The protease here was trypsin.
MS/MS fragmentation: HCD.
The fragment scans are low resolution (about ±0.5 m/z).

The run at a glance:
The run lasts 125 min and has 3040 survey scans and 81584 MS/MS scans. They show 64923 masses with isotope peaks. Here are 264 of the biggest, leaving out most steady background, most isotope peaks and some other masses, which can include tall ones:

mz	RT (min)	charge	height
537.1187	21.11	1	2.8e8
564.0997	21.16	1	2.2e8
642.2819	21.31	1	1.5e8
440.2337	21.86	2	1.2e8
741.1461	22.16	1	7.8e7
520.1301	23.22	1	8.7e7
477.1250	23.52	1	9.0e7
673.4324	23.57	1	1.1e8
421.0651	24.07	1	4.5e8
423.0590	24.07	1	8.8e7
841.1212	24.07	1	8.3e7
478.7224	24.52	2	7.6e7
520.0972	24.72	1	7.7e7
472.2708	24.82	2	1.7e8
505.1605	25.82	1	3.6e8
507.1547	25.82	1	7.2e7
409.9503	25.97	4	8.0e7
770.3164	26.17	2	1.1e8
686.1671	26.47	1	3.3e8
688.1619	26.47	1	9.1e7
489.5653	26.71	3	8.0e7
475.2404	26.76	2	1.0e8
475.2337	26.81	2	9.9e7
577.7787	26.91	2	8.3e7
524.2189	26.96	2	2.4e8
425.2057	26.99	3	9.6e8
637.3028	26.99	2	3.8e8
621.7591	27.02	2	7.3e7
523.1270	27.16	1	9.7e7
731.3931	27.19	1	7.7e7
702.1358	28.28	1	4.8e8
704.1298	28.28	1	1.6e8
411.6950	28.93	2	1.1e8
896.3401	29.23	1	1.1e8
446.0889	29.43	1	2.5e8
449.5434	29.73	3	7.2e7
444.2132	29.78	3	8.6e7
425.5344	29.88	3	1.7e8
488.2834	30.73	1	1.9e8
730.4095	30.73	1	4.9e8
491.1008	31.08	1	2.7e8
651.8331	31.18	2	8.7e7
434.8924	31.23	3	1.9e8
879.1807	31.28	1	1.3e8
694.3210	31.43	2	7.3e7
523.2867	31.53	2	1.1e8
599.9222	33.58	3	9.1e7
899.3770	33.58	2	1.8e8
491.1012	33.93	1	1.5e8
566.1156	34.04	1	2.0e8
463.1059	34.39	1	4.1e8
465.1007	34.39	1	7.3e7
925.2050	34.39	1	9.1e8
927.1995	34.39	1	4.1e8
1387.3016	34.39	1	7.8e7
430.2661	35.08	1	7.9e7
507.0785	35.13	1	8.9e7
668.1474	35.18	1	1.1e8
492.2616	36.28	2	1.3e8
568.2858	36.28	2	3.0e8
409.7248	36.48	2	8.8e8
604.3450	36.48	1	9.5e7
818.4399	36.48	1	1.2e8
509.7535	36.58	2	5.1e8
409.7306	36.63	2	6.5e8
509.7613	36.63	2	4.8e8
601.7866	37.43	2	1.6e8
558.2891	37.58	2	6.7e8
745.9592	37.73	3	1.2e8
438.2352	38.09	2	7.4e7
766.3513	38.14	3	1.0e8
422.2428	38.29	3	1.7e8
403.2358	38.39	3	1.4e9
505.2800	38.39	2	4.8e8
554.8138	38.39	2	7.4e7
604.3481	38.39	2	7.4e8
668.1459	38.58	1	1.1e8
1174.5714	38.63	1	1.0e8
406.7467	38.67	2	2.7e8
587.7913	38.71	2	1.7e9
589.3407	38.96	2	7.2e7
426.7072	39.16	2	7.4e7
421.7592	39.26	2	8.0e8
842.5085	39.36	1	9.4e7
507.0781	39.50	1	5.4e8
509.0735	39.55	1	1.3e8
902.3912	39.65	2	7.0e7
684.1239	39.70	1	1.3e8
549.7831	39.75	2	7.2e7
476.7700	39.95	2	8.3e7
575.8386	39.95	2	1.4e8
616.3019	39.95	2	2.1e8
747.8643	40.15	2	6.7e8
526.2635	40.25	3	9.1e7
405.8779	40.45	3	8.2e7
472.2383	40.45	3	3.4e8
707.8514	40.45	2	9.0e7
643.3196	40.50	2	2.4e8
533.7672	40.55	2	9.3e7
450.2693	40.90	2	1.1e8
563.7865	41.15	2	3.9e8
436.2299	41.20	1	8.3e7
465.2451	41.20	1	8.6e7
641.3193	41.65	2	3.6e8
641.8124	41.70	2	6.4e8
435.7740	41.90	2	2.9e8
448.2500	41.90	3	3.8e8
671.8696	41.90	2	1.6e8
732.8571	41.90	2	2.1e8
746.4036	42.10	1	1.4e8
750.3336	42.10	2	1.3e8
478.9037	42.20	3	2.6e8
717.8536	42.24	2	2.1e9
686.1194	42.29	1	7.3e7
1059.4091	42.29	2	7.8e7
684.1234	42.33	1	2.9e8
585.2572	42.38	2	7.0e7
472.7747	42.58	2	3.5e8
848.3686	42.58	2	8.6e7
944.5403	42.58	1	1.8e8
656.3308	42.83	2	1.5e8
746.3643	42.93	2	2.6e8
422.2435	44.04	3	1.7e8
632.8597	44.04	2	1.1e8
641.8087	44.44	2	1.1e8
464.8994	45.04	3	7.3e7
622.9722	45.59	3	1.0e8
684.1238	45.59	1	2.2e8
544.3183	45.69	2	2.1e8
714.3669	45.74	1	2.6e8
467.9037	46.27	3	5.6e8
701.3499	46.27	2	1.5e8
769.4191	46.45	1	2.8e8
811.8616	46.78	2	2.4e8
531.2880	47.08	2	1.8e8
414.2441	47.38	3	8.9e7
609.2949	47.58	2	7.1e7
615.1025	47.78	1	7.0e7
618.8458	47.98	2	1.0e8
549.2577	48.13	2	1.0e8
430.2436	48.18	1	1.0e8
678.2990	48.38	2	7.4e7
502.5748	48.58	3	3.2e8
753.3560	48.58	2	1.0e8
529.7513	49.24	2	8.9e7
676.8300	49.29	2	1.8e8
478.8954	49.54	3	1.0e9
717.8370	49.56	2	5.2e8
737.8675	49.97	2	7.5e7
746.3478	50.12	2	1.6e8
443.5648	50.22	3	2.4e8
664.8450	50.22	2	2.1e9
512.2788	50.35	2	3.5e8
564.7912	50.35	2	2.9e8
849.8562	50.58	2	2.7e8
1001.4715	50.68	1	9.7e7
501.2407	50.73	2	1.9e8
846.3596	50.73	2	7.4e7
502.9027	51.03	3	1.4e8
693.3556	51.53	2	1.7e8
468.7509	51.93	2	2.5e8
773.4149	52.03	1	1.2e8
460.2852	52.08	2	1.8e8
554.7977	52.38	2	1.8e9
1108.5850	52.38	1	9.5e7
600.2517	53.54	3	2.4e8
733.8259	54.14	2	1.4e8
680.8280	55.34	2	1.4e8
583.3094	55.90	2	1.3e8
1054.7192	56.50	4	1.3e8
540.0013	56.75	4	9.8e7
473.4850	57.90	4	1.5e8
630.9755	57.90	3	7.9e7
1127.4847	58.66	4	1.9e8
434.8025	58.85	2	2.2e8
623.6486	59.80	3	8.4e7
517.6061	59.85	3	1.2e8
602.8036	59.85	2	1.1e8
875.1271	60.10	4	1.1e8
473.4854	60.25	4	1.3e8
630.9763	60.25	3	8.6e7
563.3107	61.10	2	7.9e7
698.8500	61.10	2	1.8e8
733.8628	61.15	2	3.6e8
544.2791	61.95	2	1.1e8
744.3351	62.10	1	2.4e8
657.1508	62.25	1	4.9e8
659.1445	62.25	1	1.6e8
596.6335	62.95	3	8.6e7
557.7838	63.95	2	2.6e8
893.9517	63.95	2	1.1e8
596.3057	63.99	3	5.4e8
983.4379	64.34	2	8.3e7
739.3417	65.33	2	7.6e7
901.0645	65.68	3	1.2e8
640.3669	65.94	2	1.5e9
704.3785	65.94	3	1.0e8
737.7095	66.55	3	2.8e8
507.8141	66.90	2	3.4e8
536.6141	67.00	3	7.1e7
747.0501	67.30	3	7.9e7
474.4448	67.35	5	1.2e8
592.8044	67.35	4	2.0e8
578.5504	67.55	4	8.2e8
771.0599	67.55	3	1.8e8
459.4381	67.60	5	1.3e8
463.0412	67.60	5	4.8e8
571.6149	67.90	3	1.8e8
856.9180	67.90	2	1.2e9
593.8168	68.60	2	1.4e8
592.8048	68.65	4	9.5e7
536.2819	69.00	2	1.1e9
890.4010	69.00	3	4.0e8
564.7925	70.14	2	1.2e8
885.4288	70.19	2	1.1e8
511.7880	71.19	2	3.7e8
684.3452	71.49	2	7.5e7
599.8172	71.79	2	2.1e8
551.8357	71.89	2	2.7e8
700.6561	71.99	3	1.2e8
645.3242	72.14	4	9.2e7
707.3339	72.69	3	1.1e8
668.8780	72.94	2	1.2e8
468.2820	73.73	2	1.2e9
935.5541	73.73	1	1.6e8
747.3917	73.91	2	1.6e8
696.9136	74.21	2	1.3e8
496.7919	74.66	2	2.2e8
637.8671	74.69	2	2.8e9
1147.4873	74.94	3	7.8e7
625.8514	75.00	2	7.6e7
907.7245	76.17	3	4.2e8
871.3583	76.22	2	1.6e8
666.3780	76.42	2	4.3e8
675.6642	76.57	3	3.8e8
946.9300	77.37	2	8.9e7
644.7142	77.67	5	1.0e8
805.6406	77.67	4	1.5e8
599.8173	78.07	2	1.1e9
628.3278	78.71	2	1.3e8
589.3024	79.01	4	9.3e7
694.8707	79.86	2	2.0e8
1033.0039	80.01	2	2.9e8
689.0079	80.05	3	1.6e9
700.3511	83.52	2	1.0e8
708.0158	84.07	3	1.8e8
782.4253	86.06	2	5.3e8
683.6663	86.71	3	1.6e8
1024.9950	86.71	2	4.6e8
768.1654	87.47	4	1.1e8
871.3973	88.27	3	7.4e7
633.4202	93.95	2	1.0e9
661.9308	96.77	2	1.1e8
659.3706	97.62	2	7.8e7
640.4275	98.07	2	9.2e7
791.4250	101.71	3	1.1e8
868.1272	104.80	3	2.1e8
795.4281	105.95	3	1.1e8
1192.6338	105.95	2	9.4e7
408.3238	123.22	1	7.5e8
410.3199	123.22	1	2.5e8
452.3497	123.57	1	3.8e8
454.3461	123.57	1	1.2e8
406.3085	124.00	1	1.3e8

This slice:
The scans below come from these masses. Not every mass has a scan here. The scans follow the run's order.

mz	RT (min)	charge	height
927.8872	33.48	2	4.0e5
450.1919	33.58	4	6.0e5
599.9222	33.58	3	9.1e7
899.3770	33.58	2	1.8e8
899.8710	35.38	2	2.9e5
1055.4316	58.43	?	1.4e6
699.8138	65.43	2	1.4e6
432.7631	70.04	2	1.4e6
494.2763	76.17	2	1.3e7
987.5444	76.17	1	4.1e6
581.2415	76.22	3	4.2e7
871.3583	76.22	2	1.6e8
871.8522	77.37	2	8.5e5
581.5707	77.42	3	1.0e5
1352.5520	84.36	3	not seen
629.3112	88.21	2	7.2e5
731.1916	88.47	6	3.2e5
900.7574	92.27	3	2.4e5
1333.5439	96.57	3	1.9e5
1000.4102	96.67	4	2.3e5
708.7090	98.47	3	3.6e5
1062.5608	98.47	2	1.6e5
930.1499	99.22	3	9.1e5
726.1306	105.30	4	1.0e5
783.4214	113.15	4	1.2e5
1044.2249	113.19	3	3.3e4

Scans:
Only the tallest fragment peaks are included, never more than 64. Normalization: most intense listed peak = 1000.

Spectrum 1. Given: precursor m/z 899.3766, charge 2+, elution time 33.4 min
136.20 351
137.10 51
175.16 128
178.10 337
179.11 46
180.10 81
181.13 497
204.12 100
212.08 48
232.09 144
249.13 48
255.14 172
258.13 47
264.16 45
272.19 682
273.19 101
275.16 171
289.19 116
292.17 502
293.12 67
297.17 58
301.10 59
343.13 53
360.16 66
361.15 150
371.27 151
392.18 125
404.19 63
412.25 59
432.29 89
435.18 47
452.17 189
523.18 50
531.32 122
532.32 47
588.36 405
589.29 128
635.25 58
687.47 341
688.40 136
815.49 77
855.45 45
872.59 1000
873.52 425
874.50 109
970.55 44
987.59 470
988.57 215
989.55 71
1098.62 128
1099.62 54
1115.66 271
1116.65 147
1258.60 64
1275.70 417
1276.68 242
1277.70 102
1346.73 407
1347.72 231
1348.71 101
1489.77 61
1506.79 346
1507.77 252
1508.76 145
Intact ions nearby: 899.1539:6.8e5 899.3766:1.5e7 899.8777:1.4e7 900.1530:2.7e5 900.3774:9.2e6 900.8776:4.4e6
Explained peaks:
| m/z | ion |
|---|---|
| 175.16 | y1 |
| 272.19 | y2 |
| 371.27 | y3 |
| 531.32 | y4 |
| 588.36 | y5 |
| 687.47 | y6 |
| 815.49 | y7 |
| 872.59 | y8 |
| 987.59 | y9 |
| 1115.66 | y10 |
| 1275.70 | y11 |
| 1346.73 | y12 |
| 1506.79 | y13 |
| 292.17 | b2 |
| 452.17 | b3 |
| 523.18 | b4 |
| 855.45 | y8-NH3 |
| 970.55 | y9-NH3 |
| 1098.62 | y10-NH3 |
| 1258.60 | y11-NH3 |
| 1489.77 | y13-NH3 |
| 275.16 | b2-NH3 |
| 435.18 | b3-NH3 |
| 264.16 | a2 |
| 532.32 | y4 13C |
| 589.29 | y5 13C |
| 688.40 | y6 13C |
| 873.52 | y8 13C |
| 988.57 | y9 13C |
| 1099.62 | y10-NH3 13C |
| 1116.65 | y10 13C |
| 1276.68 | y11 13C |
| 1347.72 | y12 13C |
| 1507.77 | y13 13C |
Best hit: YQC[Carbamidomethyl]AC[Carbamidomethyl]QDGQVGC[Carbamidomethyl]VPR 99%

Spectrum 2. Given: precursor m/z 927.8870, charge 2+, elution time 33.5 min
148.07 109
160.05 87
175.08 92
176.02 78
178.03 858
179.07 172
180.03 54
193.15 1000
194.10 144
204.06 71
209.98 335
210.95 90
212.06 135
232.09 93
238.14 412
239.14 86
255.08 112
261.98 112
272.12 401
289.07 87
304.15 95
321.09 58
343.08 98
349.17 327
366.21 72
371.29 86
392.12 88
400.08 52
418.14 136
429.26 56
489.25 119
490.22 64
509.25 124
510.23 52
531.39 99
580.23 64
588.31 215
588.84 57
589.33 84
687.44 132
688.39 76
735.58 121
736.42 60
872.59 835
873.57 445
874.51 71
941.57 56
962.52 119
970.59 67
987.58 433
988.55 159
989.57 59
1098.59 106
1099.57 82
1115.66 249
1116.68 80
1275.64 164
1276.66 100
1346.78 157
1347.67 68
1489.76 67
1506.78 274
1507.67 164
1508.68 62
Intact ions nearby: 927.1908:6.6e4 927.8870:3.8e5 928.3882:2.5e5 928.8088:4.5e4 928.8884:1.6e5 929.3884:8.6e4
Against scan 1, this peptide measures about 57.02 Da heavier. Shared peaks include scan 1's y5, y6, y8, y9, y10, y11, y12 and y13. Shifted by that mass: scan 1's b2 to 349.17, b3 to 509.25, b4 to 580.23.
Explained peaks:
| m/z | ion |
|---|---|
| 175.08 | y1 |
| 272.12 | y2 |
| 371.29 | y3 |
| 531.39 | y4 |
| 588.31 | y5 |
| 687.44 | y6 |
| 872.59 | y8 |
| 987.58 | y9 |
| 1115.66 | y10 |
| 1275.64 | y11 |
| 1346.78 | y12 |
| 1506.78 | y13 |
| 349.17 | b2 |
| 509.25 | b3 |
| 580.23 | b4 |
| 970.59 | y9-NH3 |
| 1098.59 | y10-NH3 |
| 1489.76 | y13-NH3 |
| 193.15 | a1 |
| 321.09 | a2 |
| 510.23 | b3 13C |
| 688.39 | y6 13C |
| 873.57 | y8 13C |
| 988.55 | y9 13C |
| 1099.57 | y10-NH3 13C |
| 1116.68 | y10 13C |
| 1276.66 | y11 13C |
| 1347.67 | y12 13C |
| 1507.67 | y13 13C |
Best hit: [Carbamidomethyl]-YQC[Carbamidomethyl]AC[Carbamidomethyl]QDGQVGC[Carbamidomethyl]VPR 70% / something else 30%

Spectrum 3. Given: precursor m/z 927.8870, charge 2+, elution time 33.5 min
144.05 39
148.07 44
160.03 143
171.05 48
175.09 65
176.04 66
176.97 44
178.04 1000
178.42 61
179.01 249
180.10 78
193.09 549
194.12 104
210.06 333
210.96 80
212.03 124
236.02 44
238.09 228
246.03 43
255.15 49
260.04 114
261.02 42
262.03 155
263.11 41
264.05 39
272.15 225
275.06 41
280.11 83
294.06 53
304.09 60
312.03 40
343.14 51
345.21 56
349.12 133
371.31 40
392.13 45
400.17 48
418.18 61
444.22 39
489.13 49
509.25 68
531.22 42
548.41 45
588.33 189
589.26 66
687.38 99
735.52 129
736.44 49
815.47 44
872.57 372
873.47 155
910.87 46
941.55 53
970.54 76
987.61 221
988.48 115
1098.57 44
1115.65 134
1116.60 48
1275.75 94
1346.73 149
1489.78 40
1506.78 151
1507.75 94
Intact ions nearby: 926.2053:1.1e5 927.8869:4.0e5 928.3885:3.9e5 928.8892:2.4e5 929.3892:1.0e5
Explained peaks: nothing assigned
Best hit: no peptide assigned

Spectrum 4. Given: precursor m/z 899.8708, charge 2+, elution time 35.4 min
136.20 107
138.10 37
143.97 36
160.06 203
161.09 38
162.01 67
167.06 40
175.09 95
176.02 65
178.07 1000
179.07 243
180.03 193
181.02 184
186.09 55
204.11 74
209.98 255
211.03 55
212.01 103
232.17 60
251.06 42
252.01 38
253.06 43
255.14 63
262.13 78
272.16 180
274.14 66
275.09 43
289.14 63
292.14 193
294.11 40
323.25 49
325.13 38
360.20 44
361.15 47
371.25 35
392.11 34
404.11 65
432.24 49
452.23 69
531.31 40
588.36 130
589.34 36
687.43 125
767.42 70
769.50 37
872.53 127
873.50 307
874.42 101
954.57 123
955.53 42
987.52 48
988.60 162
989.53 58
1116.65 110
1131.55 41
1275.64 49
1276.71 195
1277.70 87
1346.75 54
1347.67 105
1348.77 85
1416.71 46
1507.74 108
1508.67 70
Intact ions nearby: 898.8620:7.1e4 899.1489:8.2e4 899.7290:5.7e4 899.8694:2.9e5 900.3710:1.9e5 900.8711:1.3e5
Explained peaks:
| m/z | ion |
|---|---|
| 175.09 | y1 |
| 272.16 | y2 |
| 371.25 | y3 |
| 531.31 | y4 |
| 588.36 | y5 |
| 687.43 | y6 |
| 872.53 | y8 |
| 987.52 | y9 |
| 1116.65 | y10 |
| 1276.71 | y11 |
| 1347.67 | y12 |
| 1507.74 | y13 |
| 292.14 | b2 |
| 452.23 | b3 |
| 255.14 | y2-NH3 |
| 274.14 | b2-H2O |
| 589.34 | y5 13C |
| 1277.70 | y11 13C |
| 1348.77 | y12 13C |
| 1508.67 | y13 13C |
Best hit: YQC[Carbamidomethyl]AC[Carbamidomethyl]Q[Deamidated]DGQVGC[Carbamidomethyl]VPR 50% / YQC[Carbamidomethyl]AC[Carbamidomethyl]QDGQ[Deamidated]VGC[Carbamidomethyl]VPR 45%

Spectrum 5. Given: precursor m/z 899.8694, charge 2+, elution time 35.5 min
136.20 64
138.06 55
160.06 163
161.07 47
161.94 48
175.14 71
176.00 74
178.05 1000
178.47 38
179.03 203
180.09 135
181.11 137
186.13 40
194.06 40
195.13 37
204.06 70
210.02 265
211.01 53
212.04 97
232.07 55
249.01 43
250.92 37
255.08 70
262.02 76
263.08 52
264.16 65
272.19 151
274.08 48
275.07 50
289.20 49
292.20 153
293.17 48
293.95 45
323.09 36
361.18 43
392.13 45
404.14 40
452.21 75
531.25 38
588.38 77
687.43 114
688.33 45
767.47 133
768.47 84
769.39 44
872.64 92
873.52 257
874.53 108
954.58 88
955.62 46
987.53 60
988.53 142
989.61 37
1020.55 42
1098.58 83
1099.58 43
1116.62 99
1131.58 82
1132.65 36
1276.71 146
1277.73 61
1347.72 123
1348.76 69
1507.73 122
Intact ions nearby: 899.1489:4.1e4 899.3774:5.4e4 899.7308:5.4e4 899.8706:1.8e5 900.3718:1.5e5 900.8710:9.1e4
Relative to scan 1, the neutral mass is about 0.99 Da heavier. Recurring here: scan 1's b2, b3, y1, y2, y4, y5 and y6.
Explained peaks:
| m/z | ion |
|---|---|
| 175.14 | y1 |
| 272.19 | y2 |
| 531.25 | y4 |
| 588.38 | y5 |
| 687.43 | y6 |
| 873.52 | y8 |
| 988.53 | y9 |
| 1116.62 | y10 |
| 1276.71 | y11 |
| 1347.72 | y12 |
| 1507.73 | y13 |
| 292.20 | b2 |
| 452.21 | b3 |
| 1098.58 | y10-H2O |
| 274.08 | b2-H2O |
| 275.07 | b2-NH3 |
| 264.16 | a2 |
| 688.33 | y6 13C |
| 874.53 | y8 13C |
| 989.61 | y9 13C |
| 1277.73 | y11 13C |
| 1348.76 | y12 13C |
Best hit: YQC[Carbamidomethyl]AC[Carbamidomethyl]QDGQ[Deamidated]VGC[Carbamidomethyl]VPR 90% / YQC[Carbamidomethyl]AC[Carbamidomethyl]Q[Deamidated]DGQVGC[Carbamidomethyl]VPR 5%

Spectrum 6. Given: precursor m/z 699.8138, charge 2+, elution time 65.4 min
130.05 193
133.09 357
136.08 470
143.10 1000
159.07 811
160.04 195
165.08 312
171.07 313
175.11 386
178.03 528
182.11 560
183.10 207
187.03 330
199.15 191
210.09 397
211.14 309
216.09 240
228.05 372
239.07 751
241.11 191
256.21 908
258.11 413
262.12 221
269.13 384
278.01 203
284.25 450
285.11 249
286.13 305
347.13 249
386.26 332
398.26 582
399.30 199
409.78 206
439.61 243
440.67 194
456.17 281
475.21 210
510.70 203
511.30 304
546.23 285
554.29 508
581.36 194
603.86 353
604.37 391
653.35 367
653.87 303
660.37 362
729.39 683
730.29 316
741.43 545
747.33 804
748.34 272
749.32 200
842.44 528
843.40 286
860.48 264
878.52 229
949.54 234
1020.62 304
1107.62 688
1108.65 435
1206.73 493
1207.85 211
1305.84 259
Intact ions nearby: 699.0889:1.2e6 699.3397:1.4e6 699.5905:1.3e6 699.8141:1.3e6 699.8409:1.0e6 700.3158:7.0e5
Explained peaks: nothing assigned
Best hit: not identified

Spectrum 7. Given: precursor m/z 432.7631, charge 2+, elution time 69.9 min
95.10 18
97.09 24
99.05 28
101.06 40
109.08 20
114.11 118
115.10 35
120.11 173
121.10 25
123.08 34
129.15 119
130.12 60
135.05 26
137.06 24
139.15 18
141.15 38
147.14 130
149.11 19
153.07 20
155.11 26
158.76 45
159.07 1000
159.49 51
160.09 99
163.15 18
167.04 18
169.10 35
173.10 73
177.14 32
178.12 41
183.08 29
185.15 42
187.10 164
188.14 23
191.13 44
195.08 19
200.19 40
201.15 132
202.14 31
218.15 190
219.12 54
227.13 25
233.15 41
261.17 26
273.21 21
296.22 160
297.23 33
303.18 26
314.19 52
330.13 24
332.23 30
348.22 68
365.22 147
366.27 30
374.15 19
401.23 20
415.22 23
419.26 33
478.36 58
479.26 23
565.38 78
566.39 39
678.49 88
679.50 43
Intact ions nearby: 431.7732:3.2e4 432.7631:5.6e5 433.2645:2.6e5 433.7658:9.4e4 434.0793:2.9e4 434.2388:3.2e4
Explained peaks:
| m/z | ion |
|---|---|
| 147.14 | y1 |
| 218.15 | y2 |
| 365.22 | y3 |
| 478.36 | y4 |
| 565.38 | y5 |
| 678.49 | y6 |
| 187.10 | b2 |
| 129.15 | y1-H2O |
| 200.19 | y2-H2O |
| 201.15 | y2-NH3 |
| 348.22 | y3-NH3 |
| 169.10 | b2-H2O |
| 159.07 | a2 |
| 120.11 | imm F |
| 366.27 | y3 13C |
| 479.26 | y4 13C |
| 679.50 | y6 13C |
Best hit: SVISLFAK 50% / SVLSLFAK 50%

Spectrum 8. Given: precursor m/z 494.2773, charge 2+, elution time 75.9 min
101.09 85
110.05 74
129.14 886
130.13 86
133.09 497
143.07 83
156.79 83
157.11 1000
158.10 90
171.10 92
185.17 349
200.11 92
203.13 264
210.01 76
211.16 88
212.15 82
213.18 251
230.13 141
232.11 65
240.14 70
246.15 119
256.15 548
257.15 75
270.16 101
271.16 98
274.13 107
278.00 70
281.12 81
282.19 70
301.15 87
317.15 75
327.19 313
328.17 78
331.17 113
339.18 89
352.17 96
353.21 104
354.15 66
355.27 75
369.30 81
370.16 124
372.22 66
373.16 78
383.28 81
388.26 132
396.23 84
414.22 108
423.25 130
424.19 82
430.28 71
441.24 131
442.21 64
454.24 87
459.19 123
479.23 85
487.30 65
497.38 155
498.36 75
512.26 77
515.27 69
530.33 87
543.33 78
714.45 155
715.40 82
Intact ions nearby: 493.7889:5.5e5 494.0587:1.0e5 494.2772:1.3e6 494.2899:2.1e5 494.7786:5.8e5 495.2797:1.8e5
Explained peaks:
| m/z | ion |
|---|---|
| 203.13 | y2 |
| 274.13 | y3 |
| 157.11 | b1 |
| 256.15 | b2 |
| 327.19 | b3 |
| 414.22 | b4 |
| 515.27 | b5 |
| 714.45 | b7 |
| 185.17 | y2-H2O |
| 396.23 | b4-H2O |
| 129.14 | a1 |
| 487.30 | a5 |
| 715.40 | b7 13C |
Best hit: [Carbamyl]-LVASTQAALA 90%

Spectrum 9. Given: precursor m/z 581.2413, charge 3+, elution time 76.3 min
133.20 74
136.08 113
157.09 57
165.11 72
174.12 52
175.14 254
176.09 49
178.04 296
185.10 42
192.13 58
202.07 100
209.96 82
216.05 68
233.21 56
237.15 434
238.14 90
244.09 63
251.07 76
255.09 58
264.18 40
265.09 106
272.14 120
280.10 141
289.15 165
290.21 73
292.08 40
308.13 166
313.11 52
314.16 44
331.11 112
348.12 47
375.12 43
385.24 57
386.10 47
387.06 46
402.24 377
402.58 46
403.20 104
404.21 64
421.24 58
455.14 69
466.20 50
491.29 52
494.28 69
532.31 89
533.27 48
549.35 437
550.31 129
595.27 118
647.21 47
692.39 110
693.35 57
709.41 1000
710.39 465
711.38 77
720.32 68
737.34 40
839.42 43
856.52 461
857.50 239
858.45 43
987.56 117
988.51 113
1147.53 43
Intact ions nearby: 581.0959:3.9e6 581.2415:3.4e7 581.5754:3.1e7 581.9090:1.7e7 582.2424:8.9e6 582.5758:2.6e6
Explained peaks:
| m/z | ion |
|---|---|
| 175.14 | y1 |
| 289.15 | y2 |
| 402.24 | y3 |
| 549.35 | y4 |
| 709.41 | y5 |
| 856.52 | y6 |
| 987.56 | y7 |
| 494.28 | y7(2+) |
| 1147.53 | y8 |
| 265.09 | b2 |
| 466.20 | b4 |
| 595.27 | b5 |
| 157.09 | y1-H2O |
| 272.14 | y2-NH3 |
| 385.24 | y3-NH3 |
| 532.31 | y4-NH3 |
| 692.39 | y5-NH3 |
| 839.42 | y6-NH3 |
| 737.34 | b6-H2O |
| 237.15 | a2 |
| 136.08 | imm Y |
| 550.31 | y4 13C |
| 693.35 | y5-NH3 13C |
| 710.39 | y5 13C |
| 857.50 | y6 13C |
Best hit: TYSNEC[Carbamidomethyl]MFC[Carbamidomethyl]FLNR 99%

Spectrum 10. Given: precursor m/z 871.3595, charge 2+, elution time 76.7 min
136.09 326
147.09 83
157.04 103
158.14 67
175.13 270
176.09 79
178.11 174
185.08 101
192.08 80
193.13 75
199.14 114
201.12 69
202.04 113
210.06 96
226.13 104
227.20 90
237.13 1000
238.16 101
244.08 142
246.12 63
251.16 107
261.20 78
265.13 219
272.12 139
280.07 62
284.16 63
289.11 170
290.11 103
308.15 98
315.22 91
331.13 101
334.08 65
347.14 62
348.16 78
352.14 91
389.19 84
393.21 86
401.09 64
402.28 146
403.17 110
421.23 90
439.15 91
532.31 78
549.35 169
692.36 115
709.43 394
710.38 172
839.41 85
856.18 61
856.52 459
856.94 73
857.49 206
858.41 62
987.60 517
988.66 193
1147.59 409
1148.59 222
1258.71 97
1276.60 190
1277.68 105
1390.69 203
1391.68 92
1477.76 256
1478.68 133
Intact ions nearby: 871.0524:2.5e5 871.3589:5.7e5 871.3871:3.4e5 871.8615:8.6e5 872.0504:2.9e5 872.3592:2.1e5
The same neutral mass as scan 9, at another charge and at about the same time. Shared peaks include scan 9's y1, y2, y3, y4, y5, y6, y7 and y8.
Explained peaks:
| m/z | ion |
|---|---|
| 175.13 | y1 |
| 289.11 | y2 |
| 402.28 | y3 |
| 549.35 | y4 |
| 709.43 | y5 |
| 856.52 | y6 |
| 987.60 | y7 |
| 1147.59 | y8 |
| 1276.60 | y9 |
| 1390.69 | y10 |
| 1477.76 | y11 |
| 265.13 | b2 |
| 352.14 | b3 |
| 272.12 | y2-NH3 |
| 532.31 | y4-NH3 |
| 692.36 | y5-NH3 |
| 839.41 | y6-NH3 |
| 334.08 | b3-H2O |
| 237.13 | a2 |
| 136.09 | imm Y |
| 710.38 | y5 13C |
| 988.66 | y7 13C |
| 1148.59 | y8 13C |
| 1277.68 | y9 13C |
| 1391.68 | y10 13C |
| 1478.68 | y11 13C |
Best hit: TYSNEC[Carbamidomethyl]MFC[Carbamidomethyl]FLNR 99%

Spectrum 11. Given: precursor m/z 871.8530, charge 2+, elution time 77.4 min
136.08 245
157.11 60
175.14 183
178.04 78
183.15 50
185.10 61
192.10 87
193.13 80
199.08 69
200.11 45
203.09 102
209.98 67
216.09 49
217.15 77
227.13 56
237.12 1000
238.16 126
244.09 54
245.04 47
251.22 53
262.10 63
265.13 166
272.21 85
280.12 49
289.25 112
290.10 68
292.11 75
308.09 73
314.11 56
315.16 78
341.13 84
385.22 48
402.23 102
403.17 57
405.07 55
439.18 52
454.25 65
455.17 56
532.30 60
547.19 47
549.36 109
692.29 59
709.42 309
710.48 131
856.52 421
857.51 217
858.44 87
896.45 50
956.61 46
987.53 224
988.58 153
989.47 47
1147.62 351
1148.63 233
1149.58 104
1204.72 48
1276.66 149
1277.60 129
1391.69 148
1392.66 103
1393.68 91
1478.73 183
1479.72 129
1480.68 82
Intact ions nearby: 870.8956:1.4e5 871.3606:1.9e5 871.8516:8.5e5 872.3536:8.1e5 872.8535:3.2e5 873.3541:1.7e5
Compared with scan 10, the neutral mass is about 0.99 Da heavier. Recurring here: that scan's y2, y3, y4, y5, y6, y7, y8 and y9.
Explained peaks:
| m/z | ion |
|---|---|
| 175.14 | y1 |
| 289.25 | y2 |
| 402.23 | y3 |
| 549.36 | y4 |
| 709.42 | y5 |
| 856.52 | y6 |
| 987.53 | y7 |
| 1147.62 | y8 |
| 1276.66 | y9 |
| 1391.69 | y10 |
| 1478.73 | y11 |
| 265.13 | b2 |
| 157.11 | y1-H2O |
| 272.21 | y2-NH3 |
| 385.22 | y3-NH3 |
| 532.30 | y4-NH3 |
| 692.29 | y5-NH3 |
| 237.12 | a2 |
| 439.18 | a4 |
| 136.08 | imm Y |
| 710.48 | y5 13C |
| 857.51 | y6 13C |
| 988.58 | y7 13C |
| 1148.63 | y8 13C |
| 1277.60 | y9 13C |
| 1392.66 | y10 13C |
| 1479.72 | y11 13C |
Best hit: TYSN[Deamidated]EC[Carbamidomethyl]MFC[Carbamidomethyl]FLNR 95%

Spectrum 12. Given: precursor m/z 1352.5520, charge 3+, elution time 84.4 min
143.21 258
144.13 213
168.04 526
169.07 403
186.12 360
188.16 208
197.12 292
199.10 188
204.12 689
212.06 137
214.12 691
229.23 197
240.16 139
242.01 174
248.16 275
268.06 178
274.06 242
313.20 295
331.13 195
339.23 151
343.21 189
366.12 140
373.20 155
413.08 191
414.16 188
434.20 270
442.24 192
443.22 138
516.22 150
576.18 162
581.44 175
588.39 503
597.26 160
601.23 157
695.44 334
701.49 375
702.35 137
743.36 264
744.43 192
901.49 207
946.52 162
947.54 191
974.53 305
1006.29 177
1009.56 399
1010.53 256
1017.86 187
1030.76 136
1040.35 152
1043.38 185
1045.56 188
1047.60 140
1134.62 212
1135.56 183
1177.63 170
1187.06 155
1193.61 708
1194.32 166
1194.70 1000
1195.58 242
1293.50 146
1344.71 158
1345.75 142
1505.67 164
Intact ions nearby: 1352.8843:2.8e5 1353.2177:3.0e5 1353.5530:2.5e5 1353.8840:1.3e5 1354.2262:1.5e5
Explained peaks: nothing assigned
Best hit: no reliable match

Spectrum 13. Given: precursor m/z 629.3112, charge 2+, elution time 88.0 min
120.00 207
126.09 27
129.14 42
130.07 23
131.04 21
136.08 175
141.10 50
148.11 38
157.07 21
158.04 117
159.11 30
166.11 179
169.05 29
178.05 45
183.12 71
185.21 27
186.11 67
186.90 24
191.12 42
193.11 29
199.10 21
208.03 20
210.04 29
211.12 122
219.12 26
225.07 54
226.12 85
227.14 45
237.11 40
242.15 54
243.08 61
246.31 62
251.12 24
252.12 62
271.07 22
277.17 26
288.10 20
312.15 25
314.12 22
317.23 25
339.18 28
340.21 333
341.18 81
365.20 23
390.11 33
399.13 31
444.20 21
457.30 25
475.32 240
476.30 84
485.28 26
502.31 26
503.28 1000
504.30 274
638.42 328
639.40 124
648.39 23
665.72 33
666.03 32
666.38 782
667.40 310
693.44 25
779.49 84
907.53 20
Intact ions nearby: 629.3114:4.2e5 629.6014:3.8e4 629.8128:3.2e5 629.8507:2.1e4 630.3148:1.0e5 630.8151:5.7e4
Explained peaks: nothing assigned
Best hit: no peptide assigned

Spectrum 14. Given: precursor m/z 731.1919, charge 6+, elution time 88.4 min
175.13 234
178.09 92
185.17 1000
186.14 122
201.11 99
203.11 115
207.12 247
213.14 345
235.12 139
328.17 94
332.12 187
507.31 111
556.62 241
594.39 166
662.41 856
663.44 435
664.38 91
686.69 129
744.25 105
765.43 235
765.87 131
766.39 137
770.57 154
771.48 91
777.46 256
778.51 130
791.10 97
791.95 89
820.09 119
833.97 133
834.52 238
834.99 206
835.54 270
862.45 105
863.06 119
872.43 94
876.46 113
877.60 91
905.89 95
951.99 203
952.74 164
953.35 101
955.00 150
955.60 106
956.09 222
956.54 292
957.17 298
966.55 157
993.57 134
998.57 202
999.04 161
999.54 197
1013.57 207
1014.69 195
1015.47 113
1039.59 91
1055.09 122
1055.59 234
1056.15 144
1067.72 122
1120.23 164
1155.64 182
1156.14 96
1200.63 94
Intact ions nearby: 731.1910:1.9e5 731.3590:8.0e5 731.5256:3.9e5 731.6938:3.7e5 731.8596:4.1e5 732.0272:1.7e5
Explained peaks:
| m/z | ion |
|---|---|
| 175.13 | y1 |
| 662.41 | y5 |
| 777.46 | y6 |
| 876.46 | y7 |
| 1013.57 | y8 |
| 507.31 | y8(2+) |
| 765.43 | y12(2+) |
| 833.97 | y13(2+) |
| 998.57 | y16(2+) |
| 1055.09 | y17(2+) |
| 213.14 | b2 |
| 328.17 | b3 |
| 185.17 | a2 |
| 955.00 | y15(2+) or b18-H2O(2+) |
| 663.44 | y5 13C |
| 778.51 | y6 13C |
Best hit: VLDSFSNGVQHLDDLKGTFAELSELHC[Carbamidomethyl]DKLHVDPENFR 90%

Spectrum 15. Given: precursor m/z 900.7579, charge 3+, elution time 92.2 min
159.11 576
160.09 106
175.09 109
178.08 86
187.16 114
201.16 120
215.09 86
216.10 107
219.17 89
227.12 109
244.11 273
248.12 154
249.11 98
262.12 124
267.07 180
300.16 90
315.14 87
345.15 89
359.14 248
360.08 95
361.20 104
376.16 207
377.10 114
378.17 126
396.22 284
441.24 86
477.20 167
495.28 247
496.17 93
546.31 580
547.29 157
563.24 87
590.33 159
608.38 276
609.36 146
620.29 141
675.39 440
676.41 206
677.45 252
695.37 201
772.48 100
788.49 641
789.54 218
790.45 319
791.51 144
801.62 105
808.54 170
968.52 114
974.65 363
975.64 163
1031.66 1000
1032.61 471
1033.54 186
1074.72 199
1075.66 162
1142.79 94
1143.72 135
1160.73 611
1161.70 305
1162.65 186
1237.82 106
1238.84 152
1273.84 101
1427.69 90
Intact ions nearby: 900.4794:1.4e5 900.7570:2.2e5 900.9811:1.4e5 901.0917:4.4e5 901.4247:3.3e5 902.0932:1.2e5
Explained peaks:
| m/z | ion |
|---|---|
| 175.09 | y1 |
| 262.12 | y2 |
| 376.16 | y3 |
| 546.31 | y5 |
| 675.39 | y6 |
| 788.49 | y7 |
| 974.65 | y8 |
| 1031.66 | y9 |
| 1160.73 | y10 |
| 1273.84 | y11 |
| 267.07 | b2 |
| 396.22 | b3 |
| 495.28 | b4 |
| 248.12 | b4(2+) |
| 608.38 | b5 |
| 695.37 | b6 |
| 808.54 | b7 |
| 968.52 | b8 |
| 1427.69 | b12 |
| 244.11 | y2-H2O |
| 359.14 | y3-NH3 |
| 378.17 | b3-H2O |
| 477.20 | b4-H2O |
| 590.33 | b5-H2O |
| 677.45 | b6-H2O |
| 790.45 | b7-H2O |
| 159.11 | imm W |
| 496.17 | b4 13C |
| 547.29 | y5 13C |
| 609.36 | b5 13C |
| 676.41 | y6 13C |
| 789.54 | y7 13C |
| 791.51 | b7-H2O 13C |
| 975.64 | y8 13C |
| 1032.61 | y9 13C |
| 1161.70 | y10 13C |
Best hit: EHEVLSLC[Carbamidomethyl]SEQDIEGWLEGINSR 99%

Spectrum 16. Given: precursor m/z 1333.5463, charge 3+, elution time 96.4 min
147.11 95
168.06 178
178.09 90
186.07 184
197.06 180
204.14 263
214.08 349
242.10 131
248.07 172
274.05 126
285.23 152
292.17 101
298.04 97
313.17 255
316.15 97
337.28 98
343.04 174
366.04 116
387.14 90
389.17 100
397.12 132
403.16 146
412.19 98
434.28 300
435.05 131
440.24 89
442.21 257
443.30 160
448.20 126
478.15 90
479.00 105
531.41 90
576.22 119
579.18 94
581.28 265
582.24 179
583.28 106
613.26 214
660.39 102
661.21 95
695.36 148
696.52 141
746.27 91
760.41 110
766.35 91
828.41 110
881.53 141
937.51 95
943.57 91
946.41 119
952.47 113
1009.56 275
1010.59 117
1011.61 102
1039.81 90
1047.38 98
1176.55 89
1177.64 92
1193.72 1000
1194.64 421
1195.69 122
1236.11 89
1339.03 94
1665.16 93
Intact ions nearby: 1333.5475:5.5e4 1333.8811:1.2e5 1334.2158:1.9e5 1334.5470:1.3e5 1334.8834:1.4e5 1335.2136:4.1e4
Explained peaks:
| m/z | ion |
|---|---|
| 147.11 | y1 |
| 248.07 | y2 |
| 434.28 | y3 |
| 581.28 | y4 |
| 695.36 | y5 |
| 881.53 | y6 |
| 952.47 | y7 |
| 1009.56 | y8 |
| 1193.72 | y10 |
| 214.08 | b2 |
| 313.17 | b3 |
| 442.21 | b4 |
| 828.41 | b8 |
| 943.57 | b9 |
| 1176.55 | y10-NH3 |
| 197.06 | b2-NH3 |
| 186.07 | a2 |
| 285.23 | a3 |
| 1010.59 | y8 13C |
| 1194.64 | y10 13C |
Best hit: VNVEVSAEDMLTC[Carbamidomethyl]C[Carbamidomethyl]GSEC[Carbamidomethyl]GDGC[Carbamidomethyl]NGGFPSGAWNFWTK 90%

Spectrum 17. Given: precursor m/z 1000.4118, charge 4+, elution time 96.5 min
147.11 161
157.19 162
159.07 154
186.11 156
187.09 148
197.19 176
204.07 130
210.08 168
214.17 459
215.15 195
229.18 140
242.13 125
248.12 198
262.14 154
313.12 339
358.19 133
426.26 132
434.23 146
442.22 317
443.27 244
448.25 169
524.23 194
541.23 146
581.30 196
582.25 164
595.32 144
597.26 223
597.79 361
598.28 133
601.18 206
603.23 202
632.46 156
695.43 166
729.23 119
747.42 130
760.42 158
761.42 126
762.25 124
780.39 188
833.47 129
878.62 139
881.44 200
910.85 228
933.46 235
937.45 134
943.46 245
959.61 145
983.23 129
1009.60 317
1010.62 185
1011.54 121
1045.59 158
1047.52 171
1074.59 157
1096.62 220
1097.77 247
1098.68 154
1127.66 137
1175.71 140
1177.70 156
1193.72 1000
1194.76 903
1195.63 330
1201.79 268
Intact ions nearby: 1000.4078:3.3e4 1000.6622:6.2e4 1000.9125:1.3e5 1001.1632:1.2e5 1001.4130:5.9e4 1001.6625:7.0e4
Same neutral mass as scan 16, at another charge and at about the same time. Shared peaks include that scan's y1, y2, y3, y4, y5, y6, y8 and y10.
Explained peaks:
| m/z | ion |
|---|---|
| 147.11 | y1 |
| 248.12 | y2 |
| 434.23 | y3 |
| 581.30 | y4 |
| 695.43 | y5 |
| 881.44 | y6 |
| 1009.60 | y8 |
| 1096.62 | y9 |
| 1193.72 | y10 |
| 597.79 | y10(2+) |
| 214.17 | b2 |
| 313.12 | b3 |
| 442.22 | b4 |
| 541.23 | b5 |
| 943.46 | b9 |
| 1074.59 | b10 |
| 186.11 | a2 |
| 159.07 | imm W |
| 1010.62 | y8 13C |
| 1194.76 | y10 13C |
Best hit: VNVEVSAEDMLTC[Carbamidomethyl]C[Carbamidomethyl]GSEC[Carbamidomethyl]GDGC[Carbamidomethyl]NGGFPSGAWNFWTK 90%

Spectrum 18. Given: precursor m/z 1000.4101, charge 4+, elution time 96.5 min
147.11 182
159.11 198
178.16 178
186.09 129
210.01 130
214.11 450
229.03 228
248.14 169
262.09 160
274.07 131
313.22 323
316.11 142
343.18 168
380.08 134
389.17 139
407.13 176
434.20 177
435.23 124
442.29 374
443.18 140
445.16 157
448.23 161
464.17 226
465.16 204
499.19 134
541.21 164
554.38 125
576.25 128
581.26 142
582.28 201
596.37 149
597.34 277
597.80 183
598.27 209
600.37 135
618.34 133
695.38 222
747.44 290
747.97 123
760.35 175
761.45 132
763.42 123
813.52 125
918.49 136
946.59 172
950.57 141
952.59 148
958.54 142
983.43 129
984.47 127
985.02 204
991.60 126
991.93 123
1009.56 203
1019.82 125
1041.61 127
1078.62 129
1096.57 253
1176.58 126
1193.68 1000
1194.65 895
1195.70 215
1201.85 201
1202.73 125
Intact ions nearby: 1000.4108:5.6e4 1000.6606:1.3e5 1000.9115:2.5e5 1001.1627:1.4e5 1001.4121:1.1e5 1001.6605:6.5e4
Same neutral mass as scan 16, at another charge and at about the same time. Shared peaks include that scan's y1, y2, y3, y4, y5, y7, y8 and y10.
Explained peaks:
| m/z | ion |
|---|---|
| 147.11 | y1 |
| 248.14 | y2 |
| 434.20 | y3 |
| 581.26 | y4 |
| 695.38 | y5 |
| 952.59 | y7 |
| 1009.56 | y8 |
| 1096.57 | y9 |
| 1193.68 | y10 |
| 597.34 | y10(2+) |
| 214.11 | b2 |
| 313.22 | b3 |
| 442.29 | b4 |
| 1176.58 | y10-NH3 |
| 186.09 | a2 |
| 600.37 | a6 |
| 159.11 | imm W |
| 443.18 | b4 13C |
| 1194.65 | y10 13C |
Best hit: VNVEVSAEDMLTC[Carbamidomethyl]C[Carbamidomethyl]GSEC[Carbamidomethyl]GDGC[Carbamidomethyl]NGGFPSGAWNFWTK 90%

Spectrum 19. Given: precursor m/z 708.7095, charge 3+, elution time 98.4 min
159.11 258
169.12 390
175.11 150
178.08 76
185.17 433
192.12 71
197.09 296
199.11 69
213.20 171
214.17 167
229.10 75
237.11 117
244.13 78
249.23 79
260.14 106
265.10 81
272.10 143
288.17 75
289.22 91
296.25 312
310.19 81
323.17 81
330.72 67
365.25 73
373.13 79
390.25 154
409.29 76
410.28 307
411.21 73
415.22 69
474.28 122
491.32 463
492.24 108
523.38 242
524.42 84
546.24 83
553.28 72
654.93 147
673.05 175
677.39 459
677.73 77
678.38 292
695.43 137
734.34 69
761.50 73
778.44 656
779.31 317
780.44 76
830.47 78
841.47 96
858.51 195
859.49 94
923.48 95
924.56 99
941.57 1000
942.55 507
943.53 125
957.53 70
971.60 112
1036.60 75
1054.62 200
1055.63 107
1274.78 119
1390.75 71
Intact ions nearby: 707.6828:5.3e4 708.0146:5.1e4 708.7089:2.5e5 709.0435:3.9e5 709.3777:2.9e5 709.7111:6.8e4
Explained peaks:
| m/z | ion |
|---|---|
| 175.11 | y1 |
| 289.22 | y2 |
| 390.25 | y3 |
| 491.32 | y4 |
| 677.39 | y5 |
| 778.44 | y6 |
| 941.57 | y7 |
| 1054.62 | y8 |
| 1274.78 | y10 |
| 695.43 | y11(2+) |
| 858.51 | y14(2+) |
| 213.20 | b2 |
| 310.19 | b3 |
| 409.29 | b4 |
| 272.10 | y2-NH3 |
| 474.28 | y4-NH3 |
| 761.50 | y6-NH3 |
| 923.48 | y7-H2O |
| 924.56 | y7-NH3 |
| 1036.60 | y8-H2O |
| 185.17 | a2 |
| 159.11 | imm W |
| 492.24 | y4 13C |
| 779.31 | y6 13C |
| 942.55 | y7 13C |
| 1055.63 | y8 13C |
Best hit: VLPVVNIDGYIYTWTTNR 99%

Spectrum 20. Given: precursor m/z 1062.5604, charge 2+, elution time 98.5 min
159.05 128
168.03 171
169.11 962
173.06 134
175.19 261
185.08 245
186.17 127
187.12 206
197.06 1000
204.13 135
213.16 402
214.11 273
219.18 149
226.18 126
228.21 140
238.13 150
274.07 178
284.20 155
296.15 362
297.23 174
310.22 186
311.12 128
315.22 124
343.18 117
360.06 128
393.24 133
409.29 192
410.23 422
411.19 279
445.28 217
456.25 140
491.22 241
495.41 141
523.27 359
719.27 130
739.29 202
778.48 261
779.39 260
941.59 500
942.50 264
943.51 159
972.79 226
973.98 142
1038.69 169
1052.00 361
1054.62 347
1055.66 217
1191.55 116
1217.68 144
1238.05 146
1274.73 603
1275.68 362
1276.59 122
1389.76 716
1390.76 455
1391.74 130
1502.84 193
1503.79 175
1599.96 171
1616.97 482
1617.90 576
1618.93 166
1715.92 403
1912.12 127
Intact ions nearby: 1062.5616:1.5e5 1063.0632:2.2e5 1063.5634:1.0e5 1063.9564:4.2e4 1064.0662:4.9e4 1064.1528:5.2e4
The same neutral mass as scan 19, at another charge and at about the same time. Shared peaks include scan 19's b3, b4, y1, y4, y6, y7, y8 and y10.
Explained peaks:
| m/z | ion |
|---|---|
| 175.19 | y1 |
| 491.22 | y4 |
| 778.48 | y6 |
| 941.59 | y7 |
| 1054.62 | y8 |
| 1217.68 | y9 |
| 1274.73 | y10 |
| 1389.76 | y11 |
| 1502.84 | y12 |
| 1616.97 | y13 |
| 1715.92 | y14 |
| 1912.12 | y16 |
| 213.16 | b2 |
| 310.22 | b3 |
| 409.29 | b4 |
| 159.05 | imm W |
| 942.50 | y7 13C |
| 1055.66 | y8 13C |
| 1275.68 | y10 13C |
| 1390.76 | y11 13C |
| 1503.79 | y12 13C |
| 1617.90 | y13 13C |
Best hit: VLPVVNIDGYIYTWTTNR 99%

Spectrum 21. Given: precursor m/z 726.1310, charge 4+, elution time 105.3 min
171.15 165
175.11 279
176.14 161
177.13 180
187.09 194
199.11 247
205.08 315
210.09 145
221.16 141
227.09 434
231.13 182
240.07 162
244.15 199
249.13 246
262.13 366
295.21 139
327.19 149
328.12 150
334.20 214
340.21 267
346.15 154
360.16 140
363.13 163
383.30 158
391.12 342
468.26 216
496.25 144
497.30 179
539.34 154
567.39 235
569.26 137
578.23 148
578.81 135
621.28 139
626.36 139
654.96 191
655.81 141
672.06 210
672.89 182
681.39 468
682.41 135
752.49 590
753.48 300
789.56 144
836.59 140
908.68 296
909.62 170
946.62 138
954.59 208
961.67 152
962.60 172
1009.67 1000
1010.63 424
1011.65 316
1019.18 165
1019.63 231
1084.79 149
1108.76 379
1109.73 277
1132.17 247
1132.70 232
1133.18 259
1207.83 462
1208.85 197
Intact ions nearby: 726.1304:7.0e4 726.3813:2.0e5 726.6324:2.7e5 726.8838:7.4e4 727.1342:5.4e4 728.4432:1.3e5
Explained peaks:
| m/z | ion |
|---|---|
| 175.11 | y1 |
| 383.30 | y3 |
| 496.25 | y4 |
| 567.39 | y5 |
| 681.39 | y6 |
| 752.49 | y7 |
| 908.68 | y9 |
| 1009.67 | y10 |
| 1108.76 | y11 |
| 1207.83 | y12 |
| 962.60 | y18(2+) |
| 1019.18 | y19(2+) |
| 1132.17 | y21(2+) |
| 205.08 | b2 |
| 262.13 | b3 |
| 391.12 | b4 |
| 295.21 | y2-NH3 |
| 187.09 | b2-H2O |
| 244.15 | b3-H2O |
| 621.28 | b6-H2O |
| 177.13 | a2 |
| 682.41 | y6 13C |
| 753.48 | y7 13C |
| 909.62 | y9 13C |
| 1010.63 | y10 13C |
| 1109.73 | y11 13C |
| 1208.85 | y12 13C |
Best hit: FGGEFTPELQANFQKVVTGVANALAHR 99%

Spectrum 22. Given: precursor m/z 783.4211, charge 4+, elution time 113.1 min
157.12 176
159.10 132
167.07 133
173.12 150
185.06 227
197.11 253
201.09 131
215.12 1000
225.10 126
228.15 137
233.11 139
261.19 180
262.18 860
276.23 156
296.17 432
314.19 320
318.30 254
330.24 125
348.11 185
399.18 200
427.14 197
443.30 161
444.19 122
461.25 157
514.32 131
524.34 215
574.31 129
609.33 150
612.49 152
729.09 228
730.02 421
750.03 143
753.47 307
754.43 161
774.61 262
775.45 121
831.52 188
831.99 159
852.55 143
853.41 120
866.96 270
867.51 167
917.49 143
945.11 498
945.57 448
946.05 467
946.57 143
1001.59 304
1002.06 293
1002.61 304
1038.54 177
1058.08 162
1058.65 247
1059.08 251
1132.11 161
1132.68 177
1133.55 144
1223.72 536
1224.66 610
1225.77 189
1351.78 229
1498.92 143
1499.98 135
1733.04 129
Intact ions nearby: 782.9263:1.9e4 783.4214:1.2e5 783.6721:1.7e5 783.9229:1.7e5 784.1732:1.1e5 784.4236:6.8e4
Explained peaks:
| m/z | ion |
|---|---|
| 262.18 | y2 |
| 524.34 | y4 |
| 753.47 | y6 |
| 852.55 | y7 |
| 1038.54 | y8 |
| 1223.72 | y10 |
| 612.49 | y10(2+) |
| 1351.78 | y11 |
| 1498.92 | y12 |
| 750.03 | y12(2+) |
| 831.52 | y13(2+) |
| 1733.04 | y14 |
| 866.96 | y14(2+) |
| 945.11 | y16(2+) |
| 1058.08 | y18(2+) |
| 157.12 | y1-H2O |
| 225.10 | b2-H2O |
| 1224.66 | b11-H2O |
| 215.12 | a2 |
| 1001.59 | y17(2+) or y26(3+) |
| 159.10 | imm W |
| 754.43 | y6 13C |
| 1225.77 | b11-H2O 13C |
| 1499.98 | y12 13C |
Best hit: ELPSEISIFLLGVAYFKGQWVTKFDSR 99%

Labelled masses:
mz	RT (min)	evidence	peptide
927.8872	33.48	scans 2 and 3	[Carbamidomethyl]-YQC[Carbamidomethyl]AC[Carbamidomethyl]QDGQVGC[Carbamidomethyl]VPR (uncertain)
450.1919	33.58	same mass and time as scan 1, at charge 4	YQC[Carbamidomethyl]AC[Carbamidomethyl]QDGQVGC[Carbamidomethyl]VPR
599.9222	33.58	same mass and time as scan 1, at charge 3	YQC[Carbamidomethyl]AC[Carbamidomethyl]QDGQVGC[Carbamidomethyl]VPR
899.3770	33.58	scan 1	YQC[Carbamidomethyl]AC[Carbamidomethyl]QDGQVGC[Carbamidomethyl]VPR
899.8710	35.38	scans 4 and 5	YQC[Carbamidomethyl]AC[Carbamidomethyl]QDGQ[Deamidated]VGC[Carbamidomethyl]VPR (site uncertain)
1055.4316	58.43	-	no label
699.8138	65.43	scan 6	no label
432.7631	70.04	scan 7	SVISLFAK (I or L uncertain)
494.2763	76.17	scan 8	[Carbamyl]-LVASTQAALA
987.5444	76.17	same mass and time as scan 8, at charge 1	[Carbamyl]-LVASTQAALA
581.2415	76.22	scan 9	TYSNEC[Carbamidomethyl]MFC[Carbamidomethyl]FLNR
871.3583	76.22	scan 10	TYSNEC[Carbamidomethyl]MFC[Carbamidomethyl]FLNR
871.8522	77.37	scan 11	TYSN[Deamidated]EC[Carbamidomethyl]MFC[Carbamidomethyl]FLNR
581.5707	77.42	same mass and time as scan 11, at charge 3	TYSN[Deamidated]EC[Carbamidomethyl]MFC[Carbamidomethyl]FLNR
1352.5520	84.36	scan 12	no label
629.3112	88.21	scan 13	no label
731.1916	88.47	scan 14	VLDSFSNGVQHLDDLKGTFAELSELHC[Carbamidomethyl]DKLHVDPENFR
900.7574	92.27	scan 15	EHEVLSLC[Carbamidomethyl]SEQDIEGWLEGINSR
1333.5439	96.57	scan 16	VNVEVSAEDMLTC[Carbamidomethyl]C[Carbamidomethyl]GSEC[Carbamidomethyl]GDGC[Carbamidomethyl]NGGFPSGAWNFWTK
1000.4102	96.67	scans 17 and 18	VNVEVSAEDMLTC[Carbamidomethyl]C[Carbamidomethyl]GSEC[Carbamidomethyl]GDGC[Carbamidomethyl]NGGFPSGAWNFWTK
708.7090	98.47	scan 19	VLPVVNIDGYIYTWTTNR
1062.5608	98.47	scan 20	VLPVVNIDGYIYTWTTNR
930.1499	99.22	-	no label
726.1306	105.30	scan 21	FGGEFTPELQANFQKVVTGVANALAHR
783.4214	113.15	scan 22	ELPSEISIFLLGVAYFKGQWVTKFDSR
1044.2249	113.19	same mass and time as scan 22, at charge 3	ELPSEISIFLLGVAYFKGQWVTKFDSR